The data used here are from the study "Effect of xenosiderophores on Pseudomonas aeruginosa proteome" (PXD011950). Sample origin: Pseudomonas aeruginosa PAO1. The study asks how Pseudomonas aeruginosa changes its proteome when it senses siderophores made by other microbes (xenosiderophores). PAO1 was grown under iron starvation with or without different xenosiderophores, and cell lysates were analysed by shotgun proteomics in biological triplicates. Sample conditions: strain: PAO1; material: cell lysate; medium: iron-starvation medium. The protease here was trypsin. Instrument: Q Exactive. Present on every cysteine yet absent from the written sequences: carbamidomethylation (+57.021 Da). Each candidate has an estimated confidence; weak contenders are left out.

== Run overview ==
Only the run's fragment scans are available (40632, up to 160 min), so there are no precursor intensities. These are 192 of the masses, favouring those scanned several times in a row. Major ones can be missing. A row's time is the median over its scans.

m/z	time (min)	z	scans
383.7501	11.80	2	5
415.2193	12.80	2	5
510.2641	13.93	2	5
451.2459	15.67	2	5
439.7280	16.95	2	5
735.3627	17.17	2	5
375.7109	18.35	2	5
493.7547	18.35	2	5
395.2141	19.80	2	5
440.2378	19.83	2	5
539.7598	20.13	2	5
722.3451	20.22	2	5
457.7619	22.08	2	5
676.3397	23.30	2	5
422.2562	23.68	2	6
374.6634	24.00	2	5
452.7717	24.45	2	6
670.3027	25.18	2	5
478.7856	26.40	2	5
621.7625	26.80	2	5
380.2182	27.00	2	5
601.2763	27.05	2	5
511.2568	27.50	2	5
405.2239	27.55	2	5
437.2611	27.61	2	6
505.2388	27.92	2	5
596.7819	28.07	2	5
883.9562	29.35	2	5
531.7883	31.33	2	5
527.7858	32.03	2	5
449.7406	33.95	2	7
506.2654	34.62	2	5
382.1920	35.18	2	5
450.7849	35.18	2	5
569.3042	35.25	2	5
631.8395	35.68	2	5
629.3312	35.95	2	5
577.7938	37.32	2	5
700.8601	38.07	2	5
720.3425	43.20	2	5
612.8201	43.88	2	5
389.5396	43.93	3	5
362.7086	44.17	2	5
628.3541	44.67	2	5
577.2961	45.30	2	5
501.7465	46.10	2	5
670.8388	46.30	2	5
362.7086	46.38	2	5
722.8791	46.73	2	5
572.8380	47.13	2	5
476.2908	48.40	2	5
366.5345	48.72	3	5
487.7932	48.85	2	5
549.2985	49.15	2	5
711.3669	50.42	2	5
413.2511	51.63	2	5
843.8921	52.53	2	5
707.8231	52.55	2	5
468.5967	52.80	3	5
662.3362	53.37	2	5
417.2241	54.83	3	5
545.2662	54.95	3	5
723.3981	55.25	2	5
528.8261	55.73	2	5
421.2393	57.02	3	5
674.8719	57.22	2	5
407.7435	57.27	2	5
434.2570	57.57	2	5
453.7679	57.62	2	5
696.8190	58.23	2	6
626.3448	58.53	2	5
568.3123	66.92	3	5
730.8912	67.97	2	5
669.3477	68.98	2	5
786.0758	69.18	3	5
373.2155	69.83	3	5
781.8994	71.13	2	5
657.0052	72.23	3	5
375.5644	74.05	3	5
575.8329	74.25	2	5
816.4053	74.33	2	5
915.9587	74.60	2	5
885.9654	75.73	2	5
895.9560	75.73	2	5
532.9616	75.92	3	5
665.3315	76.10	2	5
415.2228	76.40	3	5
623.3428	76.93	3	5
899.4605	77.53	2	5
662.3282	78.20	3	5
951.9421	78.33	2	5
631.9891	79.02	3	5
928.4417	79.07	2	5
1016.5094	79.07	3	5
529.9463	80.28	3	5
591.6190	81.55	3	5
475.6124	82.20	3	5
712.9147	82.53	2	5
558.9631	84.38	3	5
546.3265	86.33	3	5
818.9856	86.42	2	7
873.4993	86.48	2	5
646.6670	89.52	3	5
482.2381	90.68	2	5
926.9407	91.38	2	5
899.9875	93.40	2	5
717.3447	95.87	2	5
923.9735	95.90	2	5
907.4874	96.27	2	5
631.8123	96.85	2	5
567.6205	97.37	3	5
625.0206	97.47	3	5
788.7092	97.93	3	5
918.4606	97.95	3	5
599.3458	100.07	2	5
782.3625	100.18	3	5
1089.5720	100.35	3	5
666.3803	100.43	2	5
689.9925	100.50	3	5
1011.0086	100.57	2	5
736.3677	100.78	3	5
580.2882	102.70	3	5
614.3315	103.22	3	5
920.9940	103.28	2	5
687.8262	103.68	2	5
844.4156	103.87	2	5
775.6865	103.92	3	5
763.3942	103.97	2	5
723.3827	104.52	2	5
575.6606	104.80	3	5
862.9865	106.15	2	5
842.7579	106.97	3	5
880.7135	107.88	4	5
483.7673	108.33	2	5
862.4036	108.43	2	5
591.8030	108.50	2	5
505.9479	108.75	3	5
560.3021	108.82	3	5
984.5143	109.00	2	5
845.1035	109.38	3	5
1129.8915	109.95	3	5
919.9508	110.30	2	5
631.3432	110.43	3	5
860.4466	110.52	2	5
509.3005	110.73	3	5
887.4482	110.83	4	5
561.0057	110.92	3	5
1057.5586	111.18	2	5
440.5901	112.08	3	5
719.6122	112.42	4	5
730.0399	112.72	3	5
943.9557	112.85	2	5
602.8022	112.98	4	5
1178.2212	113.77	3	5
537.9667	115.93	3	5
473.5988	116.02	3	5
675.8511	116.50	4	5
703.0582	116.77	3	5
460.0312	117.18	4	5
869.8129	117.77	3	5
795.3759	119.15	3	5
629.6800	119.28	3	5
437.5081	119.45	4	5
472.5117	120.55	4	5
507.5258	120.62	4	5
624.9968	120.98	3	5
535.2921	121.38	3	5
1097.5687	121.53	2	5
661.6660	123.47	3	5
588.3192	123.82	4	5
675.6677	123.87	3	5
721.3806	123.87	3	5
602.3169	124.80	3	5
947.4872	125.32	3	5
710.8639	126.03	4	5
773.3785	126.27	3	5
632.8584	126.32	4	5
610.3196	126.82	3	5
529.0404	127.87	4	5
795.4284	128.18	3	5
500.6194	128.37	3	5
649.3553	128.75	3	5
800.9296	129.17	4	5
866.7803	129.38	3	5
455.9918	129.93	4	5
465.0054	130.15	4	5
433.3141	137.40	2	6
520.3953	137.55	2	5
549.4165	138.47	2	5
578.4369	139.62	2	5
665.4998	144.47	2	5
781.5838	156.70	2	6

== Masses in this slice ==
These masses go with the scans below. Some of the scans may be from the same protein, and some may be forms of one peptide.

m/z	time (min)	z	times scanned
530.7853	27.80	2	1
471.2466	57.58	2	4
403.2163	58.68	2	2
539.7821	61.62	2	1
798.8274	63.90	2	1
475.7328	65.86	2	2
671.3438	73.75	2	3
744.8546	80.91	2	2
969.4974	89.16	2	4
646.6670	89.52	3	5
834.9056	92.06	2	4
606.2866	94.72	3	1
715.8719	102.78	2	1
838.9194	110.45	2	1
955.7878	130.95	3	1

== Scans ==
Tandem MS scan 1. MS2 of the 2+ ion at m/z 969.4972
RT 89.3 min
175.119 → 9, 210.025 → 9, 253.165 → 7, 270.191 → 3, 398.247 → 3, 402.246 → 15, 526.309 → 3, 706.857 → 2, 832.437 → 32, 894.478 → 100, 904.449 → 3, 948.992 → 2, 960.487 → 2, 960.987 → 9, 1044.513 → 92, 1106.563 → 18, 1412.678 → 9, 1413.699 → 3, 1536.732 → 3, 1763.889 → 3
ID: LRQQPGVDPDAVMEGVAR
Probability correct: 90%
Source protein: Tol-Pal system protein TolQ (tolQ, P50598)
Peak assignments:
* 175.119 = y1
* 253.165 = b2-17
* 270.191 = b2
* 398.247 = b3
* 402.246 = y4
* 526.309 = b4
* 706.857 = y14(2+)
* 832.437 = y8
* 894.478 = b8
* 904.449 = y17-17(2+)
* 960.487 = parent-18(2+)
* 960.987 = parent-17(2+)
* 1044.513 = y10
* 1106.563 = b10
* 1412.678 = y14
* 1536.732 = b14
* 1763.889 = b17

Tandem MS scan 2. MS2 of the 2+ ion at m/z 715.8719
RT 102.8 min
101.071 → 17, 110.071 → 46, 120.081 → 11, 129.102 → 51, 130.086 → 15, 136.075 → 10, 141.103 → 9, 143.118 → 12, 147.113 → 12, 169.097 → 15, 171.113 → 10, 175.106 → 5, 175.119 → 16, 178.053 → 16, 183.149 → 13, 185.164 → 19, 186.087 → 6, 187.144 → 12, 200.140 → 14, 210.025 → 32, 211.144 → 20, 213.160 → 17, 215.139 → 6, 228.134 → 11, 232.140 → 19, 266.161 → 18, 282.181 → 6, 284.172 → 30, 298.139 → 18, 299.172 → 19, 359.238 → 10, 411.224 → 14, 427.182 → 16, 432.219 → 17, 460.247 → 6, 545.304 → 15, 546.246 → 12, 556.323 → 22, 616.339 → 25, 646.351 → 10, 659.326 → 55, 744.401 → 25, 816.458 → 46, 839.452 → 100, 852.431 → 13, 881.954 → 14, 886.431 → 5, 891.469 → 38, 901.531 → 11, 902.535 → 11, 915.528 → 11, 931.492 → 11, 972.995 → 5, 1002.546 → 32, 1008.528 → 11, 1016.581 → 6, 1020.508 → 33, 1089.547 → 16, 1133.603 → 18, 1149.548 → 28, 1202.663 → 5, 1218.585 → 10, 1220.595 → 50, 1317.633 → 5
ID: LPAEEFQALAEGR
Probability correct: 90%
Source protein: Probable deoxyguanosinetriphosphate triphosphohydrolase (dgt, Q9I4L1)
Peak assignments:
* 101.071 = imm Q
* 120.081 = imm F
* 175.119 = y1
* 183.149 = a2
* 211.144 = b2
* 232.140 = y2
* 282.181 = b3
* 298.139 = internal-PAE
* 411.224 = b4
* 427.182 = internal-PAEE
* 432.219 = y4
* 545.304 = y5
* 616.339 = y6
* 659.326 = y12(2+)
* 744.401 = y7
* 886.431 = b8
* 891.469 = y8
* 1020.508 = y9
* 1149.548 = y10
* 1220.595 = y11
* 1317.633 = y12
Further peaks fit a co-eluting peptide: GLQMSVVAATDAIR (2+), giving b2 171.113, b3 299.172, y3 359.238, y6 646.351, y8 816.458, y9 915.528, y11 1133.603

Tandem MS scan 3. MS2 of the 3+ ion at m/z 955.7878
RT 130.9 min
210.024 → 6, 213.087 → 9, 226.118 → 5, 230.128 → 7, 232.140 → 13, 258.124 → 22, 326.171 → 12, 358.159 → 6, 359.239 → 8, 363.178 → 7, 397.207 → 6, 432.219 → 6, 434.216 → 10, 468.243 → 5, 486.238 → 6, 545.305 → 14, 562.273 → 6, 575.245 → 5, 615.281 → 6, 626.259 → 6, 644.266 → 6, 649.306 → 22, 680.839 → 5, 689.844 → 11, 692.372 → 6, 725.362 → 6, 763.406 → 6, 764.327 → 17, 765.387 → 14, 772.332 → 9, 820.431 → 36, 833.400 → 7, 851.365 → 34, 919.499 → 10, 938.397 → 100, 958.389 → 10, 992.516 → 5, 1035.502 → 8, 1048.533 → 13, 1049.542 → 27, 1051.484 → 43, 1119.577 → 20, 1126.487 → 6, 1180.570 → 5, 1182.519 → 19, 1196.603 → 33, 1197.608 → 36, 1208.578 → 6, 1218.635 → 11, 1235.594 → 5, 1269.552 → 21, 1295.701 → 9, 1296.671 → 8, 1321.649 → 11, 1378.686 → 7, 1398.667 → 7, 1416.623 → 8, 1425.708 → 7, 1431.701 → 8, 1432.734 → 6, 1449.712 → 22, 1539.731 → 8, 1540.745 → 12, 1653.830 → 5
ID: ETIAAEDILHDLGAFSMISSDSQAMGR
Probability correct: 99%
Source protein: Urease subunit alpha (ureC, Q9HUU5)
Peak assignments:
* 213.087 = b2-18
* 232.140 = y2
* 326.171 = b3-18
* 358.159 = internal-EDI
* 363.178 = y3
* 397.207 = b4-18
* 434.216 = y4
* 468.243 = b5-18
* 562.273 = y5
* 649.306 = y6
* 680.839 = b13-18(2+)
* 689.844 = b13(2+)
* 725.362 = b14(2+)
* 764.327 = y7
* 833.400 = b16-18(2+)
* 851.365 = y8
* 938.397 = y9
* 1051.484 = y10
* 1182.519 = y11
* 1208.578 = b11
* 1269.552 = y12
* 1321.649 = b12
* 1378.686 = b13
* 1416.623 = y13
* 1431.701 = b14-18
* 1449.712 = b14

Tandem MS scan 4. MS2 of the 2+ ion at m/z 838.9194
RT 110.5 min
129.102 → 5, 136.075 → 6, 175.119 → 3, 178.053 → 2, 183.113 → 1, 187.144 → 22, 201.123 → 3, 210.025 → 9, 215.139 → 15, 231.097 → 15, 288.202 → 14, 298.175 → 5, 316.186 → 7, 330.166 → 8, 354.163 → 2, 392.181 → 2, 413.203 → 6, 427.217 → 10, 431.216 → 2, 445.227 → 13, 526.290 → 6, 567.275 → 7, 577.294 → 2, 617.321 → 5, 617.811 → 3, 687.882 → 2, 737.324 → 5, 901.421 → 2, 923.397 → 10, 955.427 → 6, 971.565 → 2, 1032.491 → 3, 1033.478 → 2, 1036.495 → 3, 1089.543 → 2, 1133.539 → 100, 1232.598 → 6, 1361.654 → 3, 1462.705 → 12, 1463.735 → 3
ID: TITEVPIWCSSDLR
Probability correct: 99%
Source protein: 2-isopropylmalate synthase (leuA, Q9HXK5)
Peak assignments:
* 175.119 = y1
* 187.144 = a2
* 215.139 = b2
* 231.097 = internal-TE
* 288.202 = y2
* 298.175 = b3-18
* 316.186 = b3
* 330.166 = internal-TEV
* 427.217 = b4-18
* 445.227 = b4
* 526.290 = b5-18
* 567.275 = y9(2+)
* 577.294 = y5
* 737.324 = y6
* 923.397 = y7
* 1036.495 = y8
* 1133.539 = y9
* 1232.598 = y10
* 1361.654 = y11
* 1462.705 = y12

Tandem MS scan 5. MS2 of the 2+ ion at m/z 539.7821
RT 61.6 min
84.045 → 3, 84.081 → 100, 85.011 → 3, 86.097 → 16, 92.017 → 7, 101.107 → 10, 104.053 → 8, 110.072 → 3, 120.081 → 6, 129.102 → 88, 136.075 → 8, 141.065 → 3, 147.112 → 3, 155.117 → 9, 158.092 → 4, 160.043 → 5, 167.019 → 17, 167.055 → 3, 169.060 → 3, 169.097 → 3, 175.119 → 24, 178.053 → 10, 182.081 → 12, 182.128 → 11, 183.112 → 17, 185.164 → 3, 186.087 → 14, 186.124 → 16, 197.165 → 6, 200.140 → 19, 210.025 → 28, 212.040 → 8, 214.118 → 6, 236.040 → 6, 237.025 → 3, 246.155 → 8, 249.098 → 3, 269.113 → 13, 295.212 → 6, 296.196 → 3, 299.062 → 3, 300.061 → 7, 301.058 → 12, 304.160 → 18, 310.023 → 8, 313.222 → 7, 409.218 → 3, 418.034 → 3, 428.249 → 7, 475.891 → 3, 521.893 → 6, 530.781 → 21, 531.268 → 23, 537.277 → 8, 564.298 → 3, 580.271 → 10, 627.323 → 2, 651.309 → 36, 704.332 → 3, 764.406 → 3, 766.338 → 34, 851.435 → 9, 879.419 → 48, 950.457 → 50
ID: KALDAFEER
Probability correct: 99%
Source protein: Tol-Pal system protein TolQ (tolQ, P50598)
Peak assignments:
* 84.045 = imm E-18
* 84.081 = imm K-17
* 86.097 = imm L/I
* 101.107 = a1
* 120.081 = imm F
* 158.092 = y1-17
* 175.119 = y1
* 182.128 = b2-18
* 183.112 = b2-17
* 200.140 = b2
* 295.212 = b3-18
* 296.196 = b3-17
* 304.160 = y2
* 313.222 = b3
* 428.249 = b4
* 531.268 = parent-17(2+)
* 580.271 = y4
* 651.309 = y5
* 766.338 = y6
* 879.419 = y7
* 950.457 = y8

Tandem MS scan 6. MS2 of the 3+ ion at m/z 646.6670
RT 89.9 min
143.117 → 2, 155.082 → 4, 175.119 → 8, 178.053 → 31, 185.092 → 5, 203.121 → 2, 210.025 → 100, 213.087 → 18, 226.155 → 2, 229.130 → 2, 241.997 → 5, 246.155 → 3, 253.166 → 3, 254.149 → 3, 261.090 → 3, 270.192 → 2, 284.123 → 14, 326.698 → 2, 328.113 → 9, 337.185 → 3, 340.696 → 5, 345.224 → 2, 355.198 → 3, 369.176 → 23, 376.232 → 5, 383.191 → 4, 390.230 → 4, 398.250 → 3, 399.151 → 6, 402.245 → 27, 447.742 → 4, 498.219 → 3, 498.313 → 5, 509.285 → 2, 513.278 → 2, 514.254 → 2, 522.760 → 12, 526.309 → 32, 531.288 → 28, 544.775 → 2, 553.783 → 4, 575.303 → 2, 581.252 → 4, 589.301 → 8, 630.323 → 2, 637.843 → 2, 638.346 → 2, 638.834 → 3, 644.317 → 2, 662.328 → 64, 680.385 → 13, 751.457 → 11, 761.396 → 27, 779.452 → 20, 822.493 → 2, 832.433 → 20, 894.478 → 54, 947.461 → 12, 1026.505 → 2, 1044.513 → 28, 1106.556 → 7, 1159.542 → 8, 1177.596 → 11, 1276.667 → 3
Same neutral mass as scan 1, in a different charge state. The peaks in common include scan 1's b3, b4, b8, b10, y1, y4, y8 and y10.
ID: LRQQPGVDPDAVMEGVAR
Probability correct: 99%
Source protein: Tol-Pal system protein TolQ (tolQ, P50598)
Peak assignments:
* 155.082 = internal-PG
* 175.119 = y1
* 185.092 = internal-DP-28
* 213.087 = internal-DP
* 229.130 = y2-17
* 246.155 = y2
* 253.166 = b2-17
* 254.149 = internal-PGV
* 261.090 = internal-ME
* 270.192 = b2
* 284.123 = internal-PDA
* 328.113 = internal-DPD
* 340.696 = b6(2+)
* 345.224 = y3
* 369.176 = internal-PGVD
* 383.191 = internal-PDAV
* 390.230 = b7(2+)
* 398.250 = b3
* 399.151 = internal-DPDA
* 402.245 = y4
* 447.742 = b8(2+)
* 498.313 = a4
* 509.285 = b4-17
* 513.278 = y5-18
* 514.254 = y15(3+)
* 522.760 = y10(2+)
* 526.309 = b4
* 531.288 = y5
* 544.775 = b10-18(2+)
* 553.783 = b10(2+)
* 581.252 = internal-PGVDPD
* 589.301 = b11(2+)
* 630.323 = b12-17(2+)
* 638.834 = b12(2+)
* 644.317 = y6-18
* 662.328 = y6
* 680.385 = b6
* 751.457 = a7
* 761.396 = y7
* 779.452 = b7
* 832.433 = y8
* 894.478 = b8
* 947.461 = y9
* 1026.505 = y10-18
* 1044.513 = y10
* 1106.556 = b10
* 1159.542 = y11
* 1177.596 = b11
* 1276.667 = b12

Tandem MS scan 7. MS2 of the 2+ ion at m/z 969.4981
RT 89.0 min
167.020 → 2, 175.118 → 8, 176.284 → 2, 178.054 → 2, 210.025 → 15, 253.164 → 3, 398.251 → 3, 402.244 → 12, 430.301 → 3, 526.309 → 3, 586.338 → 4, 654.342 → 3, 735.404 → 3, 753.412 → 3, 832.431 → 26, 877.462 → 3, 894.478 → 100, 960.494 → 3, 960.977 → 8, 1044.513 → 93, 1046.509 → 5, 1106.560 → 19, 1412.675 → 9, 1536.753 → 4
The same precursor as scan 1 and at about the same time. The peaks in common include scan 1's b8, b10, b14, y1, y4, y8, y10 and y14.
ID: LRQQPGVDPDAVMEGVAR
Probability correct: 90%
Source protein: Tol-Pal system protein TolQ (tolQ, P50598)
Peak assignments:
* 175.118 = y1
* 253.164 = b2-17
* 398.251 = b3
* 402.244 = y4
* 526.309 = b4
* 832.431 = y8
* 877.462 = b8-17
* 894.478 = b8
* 960.494 = parent-18(2+)
* 960.977 = parent-17(2+)
* 1044.513 = y10
* 1106.560 = b10
* 1412.675 = y14
* 1536.753 = b14

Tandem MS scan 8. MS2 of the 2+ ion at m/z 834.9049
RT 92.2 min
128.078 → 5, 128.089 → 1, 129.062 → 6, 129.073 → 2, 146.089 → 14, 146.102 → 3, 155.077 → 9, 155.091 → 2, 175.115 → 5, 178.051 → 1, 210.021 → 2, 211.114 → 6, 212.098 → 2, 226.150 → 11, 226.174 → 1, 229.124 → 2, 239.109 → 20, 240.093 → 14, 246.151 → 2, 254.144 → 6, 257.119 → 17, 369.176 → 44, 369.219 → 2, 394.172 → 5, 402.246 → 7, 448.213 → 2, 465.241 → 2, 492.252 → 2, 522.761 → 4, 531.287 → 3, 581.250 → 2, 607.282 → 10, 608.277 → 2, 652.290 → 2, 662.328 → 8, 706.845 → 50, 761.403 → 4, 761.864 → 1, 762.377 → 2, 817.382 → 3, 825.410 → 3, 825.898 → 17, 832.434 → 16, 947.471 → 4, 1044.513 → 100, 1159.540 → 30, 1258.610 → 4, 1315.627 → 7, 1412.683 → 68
Compared with scan 6, the neutral mass is about 269.18 Da lighter. The peaks in common include that scan's y4, y5, y6, y7, y8, y10, y10(2+) and y11.
ID: QQPGVDPDAVMEGVAR
Probability correct: 99%
Source protein: Tol-Pal system protein TolQ (tolQ, P50598)
Peak assignments:
* 369.176 = internal-PGVD
* 394.172 = b4-17
* 402.246 = y4
* 492.252 = b5-18
* 522.761 = y10(2+)
* 531.287 = y5
* 607.282 = b6-18
* 662.328 = y6
* 706.845 = y14(2+)
* 761.403 = y7
* 761.864 = y15-18(2+)
* 825.898 = parent-18(2+)
* 832.434 = y8
* 1044.513 = y10
* 1159.540 = y11
* 1258.610 = y12
* 1315.627 = y13
* 1412.683 = y14

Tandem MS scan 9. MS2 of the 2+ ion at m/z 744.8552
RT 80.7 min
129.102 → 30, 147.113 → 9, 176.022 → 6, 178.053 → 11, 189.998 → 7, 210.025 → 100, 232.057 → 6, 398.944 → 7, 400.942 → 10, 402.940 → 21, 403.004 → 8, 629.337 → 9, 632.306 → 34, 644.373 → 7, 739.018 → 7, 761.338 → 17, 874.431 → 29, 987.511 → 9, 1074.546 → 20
ID: DGNQSLIEPMDAAK
Probability correct: 90%
Source protein: 2-isopropylmalate synthase (leuA, Q9HXK5)
Peak assignments:
* 129.102 = y1-18
* 147.113 = y1
* 632.306 = y6
* 761.338 = y7
* 874.431 = y8
* 987.511 = y9
* 1074.546 = y10

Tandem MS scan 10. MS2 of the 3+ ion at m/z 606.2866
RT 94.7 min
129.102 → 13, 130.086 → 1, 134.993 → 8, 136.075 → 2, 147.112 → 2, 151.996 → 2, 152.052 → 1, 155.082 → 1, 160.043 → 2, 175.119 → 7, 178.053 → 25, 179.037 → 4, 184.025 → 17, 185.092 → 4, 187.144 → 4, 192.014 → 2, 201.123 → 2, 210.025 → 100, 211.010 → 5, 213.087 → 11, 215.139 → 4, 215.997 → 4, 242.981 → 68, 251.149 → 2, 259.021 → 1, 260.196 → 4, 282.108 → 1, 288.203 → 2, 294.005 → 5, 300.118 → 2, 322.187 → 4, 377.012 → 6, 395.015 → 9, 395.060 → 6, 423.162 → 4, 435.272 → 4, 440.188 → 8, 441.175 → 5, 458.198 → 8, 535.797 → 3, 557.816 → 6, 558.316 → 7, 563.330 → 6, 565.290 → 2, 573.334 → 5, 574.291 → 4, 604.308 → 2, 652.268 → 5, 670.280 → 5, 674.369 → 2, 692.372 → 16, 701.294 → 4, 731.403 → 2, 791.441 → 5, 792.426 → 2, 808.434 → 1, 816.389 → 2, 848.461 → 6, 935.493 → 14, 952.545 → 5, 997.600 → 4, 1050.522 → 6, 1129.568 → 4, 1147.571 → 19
ID: QAGSNPDPDSGVEQIFR
Probability correct: 99%
Source protein: Tol-Pal system protein TolQ (tolQ, P50598)
Peak assignments:
* 175.119 = y1
* 282.108 = internal-PDS-18
* 300.118 = internal-PDS
* 322.187 = y2
* 435.272 = y3
* 440.188 = b5-18
* 441.175 = b5-17
* 458.198 = b5
* 563.330 = y4
* 565.290 = y10-18(2+)
* 574.291 = y10(2+)
* 652.268 = b7-18
* 670.280 = b7
* 674.369 = y5-18
* 692.372 = y5
* 791.441 = y6
* 848.461 = y7
* 935.493 = y8
* 1050.522 = y9
* 1129.568 = y10-18
* 1147.571 = y10

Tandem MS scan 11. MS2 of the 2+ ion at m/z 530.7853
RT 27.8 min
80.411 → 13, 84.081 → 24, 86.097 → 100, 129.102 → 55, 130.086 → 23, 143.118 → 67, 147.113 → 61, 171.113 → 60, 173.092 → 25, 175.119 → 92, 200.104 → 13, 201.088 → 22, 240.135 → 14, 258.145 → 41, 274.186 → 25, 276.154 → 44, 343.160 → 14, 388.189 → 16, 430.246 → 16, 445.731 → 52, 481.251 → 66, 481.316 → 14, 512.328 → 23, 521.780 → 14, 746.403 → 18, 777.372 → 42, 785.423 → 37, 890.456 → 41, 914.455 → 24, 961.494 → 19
ID: VAISREEEK
Probability correct: 95%
Source protein: Tol-Pal system protein TolQ (tolQ, P50598)
Peak assignments:
* 84.081 = imm K-17
* 86.097 = imm L/I
* 129.102 = y1-18
* 130.086 = y1-17
* 143.118 = a2
* 147.113 = y1
* 171.113 = b2
* 258.145 = y2-18
* 276.154 = y2
* 445.731 = y7(2+)
* 481.251 = y8(2+)
* 521.780 = parent-18(2+)
* 777.372 = y6
* 890.456 = y7
* 914.455 = b8
* 961.494 = y8

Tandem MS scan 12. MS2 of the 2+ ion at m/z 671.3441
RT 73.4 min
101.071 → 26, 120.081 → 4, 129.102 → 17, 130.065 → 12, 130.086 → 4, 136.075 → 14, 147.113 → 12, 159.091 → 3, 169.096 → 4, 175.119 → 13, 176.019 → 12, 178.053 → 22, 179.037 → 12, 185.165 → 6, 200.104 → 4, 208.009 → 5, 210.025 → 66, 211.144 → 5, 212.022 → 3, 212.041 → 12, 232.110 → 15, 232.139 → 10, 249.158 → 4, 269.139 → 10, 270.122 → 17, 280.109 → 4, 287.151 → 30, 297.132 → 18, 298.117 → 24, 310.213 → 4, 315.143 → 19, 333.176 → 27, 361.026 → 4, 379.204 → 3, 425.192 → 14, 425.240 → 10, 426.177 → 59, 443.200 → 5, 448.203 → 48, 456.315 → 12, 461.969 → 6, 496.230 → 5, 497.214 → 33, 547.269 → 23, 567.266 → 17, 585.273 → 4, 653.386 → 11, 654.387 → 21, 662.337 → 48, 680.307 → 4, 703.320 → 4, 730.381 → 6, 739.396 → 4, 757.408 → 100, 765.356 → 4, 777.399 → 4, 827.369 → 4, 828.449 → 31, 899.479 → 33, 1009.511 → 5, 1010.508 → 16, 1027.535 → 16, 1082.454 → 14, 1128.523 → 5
ID: no reliable match

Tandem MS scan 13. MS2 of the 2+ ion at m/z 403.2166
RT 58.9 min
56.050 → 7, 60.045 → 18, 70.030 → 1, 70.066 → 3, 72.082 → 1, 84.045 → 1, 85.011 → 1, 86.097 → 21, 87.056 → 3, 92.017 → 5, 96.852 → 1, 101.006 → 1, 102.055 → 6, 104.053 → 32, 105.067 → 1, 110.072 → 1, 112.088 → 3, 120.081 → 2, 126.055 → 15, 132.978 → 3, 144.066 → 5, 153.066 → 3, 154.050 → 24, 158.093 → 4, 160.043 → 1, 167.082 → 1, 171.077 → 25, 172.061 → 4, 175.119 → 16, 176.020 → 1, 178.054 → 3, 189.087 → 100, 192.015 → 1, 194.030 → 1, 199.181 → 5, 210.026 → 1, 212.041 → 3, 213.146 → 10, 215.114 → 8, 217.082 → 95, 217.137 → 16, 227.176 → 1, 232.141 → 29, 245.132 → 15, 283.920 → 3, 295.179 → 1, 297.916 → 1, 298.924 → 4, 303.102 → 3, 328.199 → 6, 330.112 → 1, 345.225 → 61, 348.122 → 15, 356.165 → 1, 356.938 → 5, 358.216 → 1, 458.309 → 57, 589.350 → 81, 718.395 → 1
ID: SEMLIGR
Probability correct: 99%
Source protein: Tol-Pal system protein TolQ (tolQ, P50598)
Peak assignments:
* 60.045 = a1
* 84.045 = imm E-18
* 86.097 = imm L/I
* 102.055 = imm E
* 104.053 = imm M
* 112.088 = imm R-17
* 158.093 = y1-17
* 175.119 = y1
* 189.087 = a2
* 199.181 = internal-LI-28
* 215.114 = y2-17
* 217.082 = b2
* 217.137 = internal-ML-28
* 227.176 = internal-LI
* 232.141 = y2
* 245.132 = internal-ML
* 295.179 = y5(2+)
* 328.199 = y3-17
* 330.112 = b3-18
* 345.225 = y3
* 348.122 = b3
* 358.216 = internal-MLI
* 458.309 = y4
* 589.350 = y5
* 718.395 = y6

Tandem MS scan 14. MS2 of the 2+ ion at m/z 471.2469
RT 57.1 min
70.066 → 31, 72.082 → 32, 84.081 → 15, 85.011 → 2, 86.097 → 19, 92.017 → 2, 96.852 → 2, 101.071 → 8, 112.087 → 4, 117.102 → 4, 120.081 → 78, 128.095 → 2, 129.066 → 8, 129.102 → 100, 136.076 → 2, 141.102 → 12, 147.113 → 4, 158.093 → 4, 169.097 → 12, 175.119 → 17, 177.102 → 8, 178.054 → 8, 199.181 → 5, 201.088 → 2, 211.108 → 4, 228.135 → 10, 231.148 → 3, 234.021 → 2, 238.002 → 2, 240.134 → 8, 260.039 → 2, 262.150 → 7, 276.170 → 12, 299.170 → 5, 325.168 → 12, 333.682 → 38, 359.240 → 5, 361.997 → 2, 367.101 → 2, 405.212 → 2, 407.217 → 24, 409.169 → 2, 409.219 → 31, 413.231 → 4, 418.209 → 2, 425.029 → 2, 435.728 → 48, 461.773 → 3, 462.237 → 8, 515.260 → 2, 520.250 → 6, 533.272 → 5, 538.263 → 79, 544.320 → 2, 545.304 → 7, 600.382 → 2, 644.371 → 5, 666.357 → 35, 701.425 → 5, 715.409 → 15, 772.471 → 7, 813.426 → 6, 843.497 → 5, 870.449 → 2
ID: AGFKEFSR
Probability correct: 99%
Source protein: Tol-Pal system protein TolQ (tolQ, P50598)
Peak assignments:
* 84.081 = imm K-17
* 101.071 = a2
* 112.087 = imm R-17
* 120.081 = imm F
* 129.066 = b2
* 158.093 = y1-17
* 175.119 = y1
* 262.150 = y2
* 276.170 = internal-FK
* 325.168 = y5-17(2+)
* 333.682 = y5(2+)
* 405.212 = internal-FKE
* 407.217 = y6(2+)
* 409.219 = y3
* 435.728 = y7(2+)
* 462.237 = parent-18(2+)
* 515.260 = b5-18
* 520.250 = y4-18
* 533.272 = b5
* 538.263 = y4
* 666.357 = y5
* 813.426 = y6
* 870.449 = y7
Further peaks fit a co-eluting peptide: VQAVADALR (2+), giving b2 228.135, b3 299.170, y3 359.240, y5 545.304, y6 644.371, y7 715.409

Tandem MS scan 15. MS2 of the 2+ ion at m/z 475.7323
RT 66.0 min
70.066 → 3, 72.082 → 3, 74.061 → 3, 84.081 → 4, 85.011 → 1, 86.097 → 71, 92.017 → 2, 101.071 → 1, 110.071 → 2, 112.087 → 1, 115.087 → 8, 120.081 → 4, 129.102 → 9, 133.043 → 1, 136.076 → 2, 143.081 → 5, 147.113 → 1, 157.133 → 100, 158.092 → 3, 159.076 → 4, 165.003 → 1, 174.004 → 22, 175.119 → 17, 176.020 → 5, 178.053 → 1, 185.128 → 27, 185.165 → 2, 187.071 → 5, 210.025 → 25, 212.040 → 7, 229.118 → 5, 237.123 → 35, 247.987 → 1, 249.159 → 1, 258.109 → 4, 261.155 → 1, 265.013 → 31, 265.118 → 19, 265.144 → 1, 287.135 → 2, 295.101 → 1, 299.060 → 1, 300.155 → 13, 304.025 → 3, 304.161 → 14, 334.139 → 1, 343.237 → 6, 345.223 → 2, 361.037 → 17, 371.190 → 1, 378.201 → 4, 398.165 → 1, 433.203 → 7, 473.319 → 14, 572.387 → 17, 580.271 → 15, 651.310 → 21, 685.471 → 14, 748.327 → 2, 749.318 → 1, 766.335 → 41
Relative to scan 5, this peptide measures about 128.10 Da lighter. The peaks in common include scan 5's y1, y2, y4, y5 and y6. Shifted by that mass: scan 5's b3 to 185.128 (b2 here), b4 to 300.155 (b3 here).
ID: ALDAFEER
Probability correct: 99%
Source protein: Tol-Pal system protein TolQ (tolQ, P50598)
Peak assignments:
* 86.097 = imm L/I
* 112.087 = imm R-17
* 120.081 = imm F
* 157.133 = a2
* 158.092 = y1-17
* 159.076 = internal-DA-28
* 175.119 = y1
* 185.128 = b2
* 187.071 = internal-DA
* 229.118 = internal-LD
* 287.135 = y2-17
* 300.155 = b3
* 304.161 = y2
* 334.139 = internal-DAF
* 371.190 = b4
* 433.203 = y3
* 580.271 = y4
* 651.310 = y5
* 748.327 = y6-18
* 766.335 = y6
Further peaks fit a co-eluting peptide: TYIVGLKR (2+), giving b2 265.118, b3 378.201, y4 473.319, y5 572.387, y6 685.471

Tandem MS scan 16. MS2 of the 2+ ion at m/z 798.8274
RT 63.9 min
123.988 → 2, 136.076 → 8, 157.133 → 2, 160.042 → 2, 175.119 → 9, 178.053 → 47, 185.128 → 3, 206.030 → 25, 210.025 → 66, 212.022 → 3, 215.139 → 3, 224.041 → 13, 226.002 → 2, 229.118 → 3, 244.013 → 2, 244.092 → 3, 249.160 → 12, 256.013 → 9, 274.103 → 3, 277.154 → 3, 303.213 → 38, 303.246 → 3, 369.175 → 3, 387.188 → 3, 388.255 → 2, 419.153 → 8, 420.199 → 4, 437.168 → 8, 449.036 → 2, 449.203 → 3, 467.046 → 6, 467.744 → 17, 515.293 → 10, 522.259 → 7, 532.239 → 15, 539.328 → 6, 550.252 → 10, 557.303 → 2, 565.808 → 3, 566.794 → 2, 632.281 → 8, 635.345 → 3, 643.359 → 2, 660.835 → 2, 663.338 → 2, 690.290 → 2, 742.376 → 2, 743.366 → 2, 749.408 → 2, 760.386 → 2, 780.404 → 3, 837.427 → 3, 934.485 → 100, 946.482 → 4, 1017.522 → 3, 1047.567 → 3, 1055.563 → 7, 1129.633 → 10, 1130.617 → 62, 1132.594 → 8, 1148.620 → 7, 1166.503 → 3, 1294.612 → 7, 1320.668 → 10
ID: unknown
Some peaks fit a peptide that may have been co-isolated: IYGDTIPGHQPDKR (2+), giving y1 175.119, b2 277.154, y2 303.213, b4 449.203, y4 515.293, b5 550.252, b6 663.338, b7 760.386, y7 837.427, y8 934.485, y9 1047.567, y10 1148.620, b12 1294.612, y12 1320.668

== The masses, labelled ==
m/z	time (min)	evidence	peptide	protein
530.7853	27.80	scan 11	VAISREEEK	tolQ
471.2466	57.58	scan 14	AGFKEFSR	tolQ
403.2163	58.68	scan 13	SEMLIGR	tolQ
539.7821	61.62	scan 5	KALDAFEER	tolQ
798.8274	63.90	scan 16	unassigned	-
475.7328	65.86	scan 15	ALDAFEER	tolQ
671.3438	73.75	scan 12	unassigned	-
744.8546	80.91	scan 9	DGNQSLIEPMDAAK	leuA
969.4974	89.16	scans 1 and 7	LRQQPGVDPDAVMEGVAR	tolQ
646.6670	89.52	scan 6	LRQQPGVDPDAVMEGVAR	tolQ
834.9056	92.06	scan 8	QQPGVDPDAVMEGVAR	tolQ
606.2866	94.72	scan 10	QAGSNPDPDSGVEQIFR	tolQ
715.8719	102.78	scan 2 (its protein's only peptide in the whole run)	LPAEEFQALAEGR	dgt (rests on one peptide)
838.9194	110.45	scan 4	TITEVPIWCSSDLR	leuA
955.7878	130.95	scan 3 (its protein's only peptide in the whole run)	ETIAAEDILHDLGAFSMISSDSQAMGR	ureC (rests on one peptide)

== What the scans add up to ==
- Scans 1, 5, 6, 7, 8, 10, 11, 13, 14 and 15: 8 peptides of Tol-Pal system protein TolQ (tolQ, P50598). These scans cover residues 52-60, 73-115, 119-127 and 204-210 of its 231 residues.
- Scans 4 and 9: 2 peptides of 2-isopropylmalate synthase (leuA, Q9HXK5). These scans cover residues 28-55 of its 556 residues.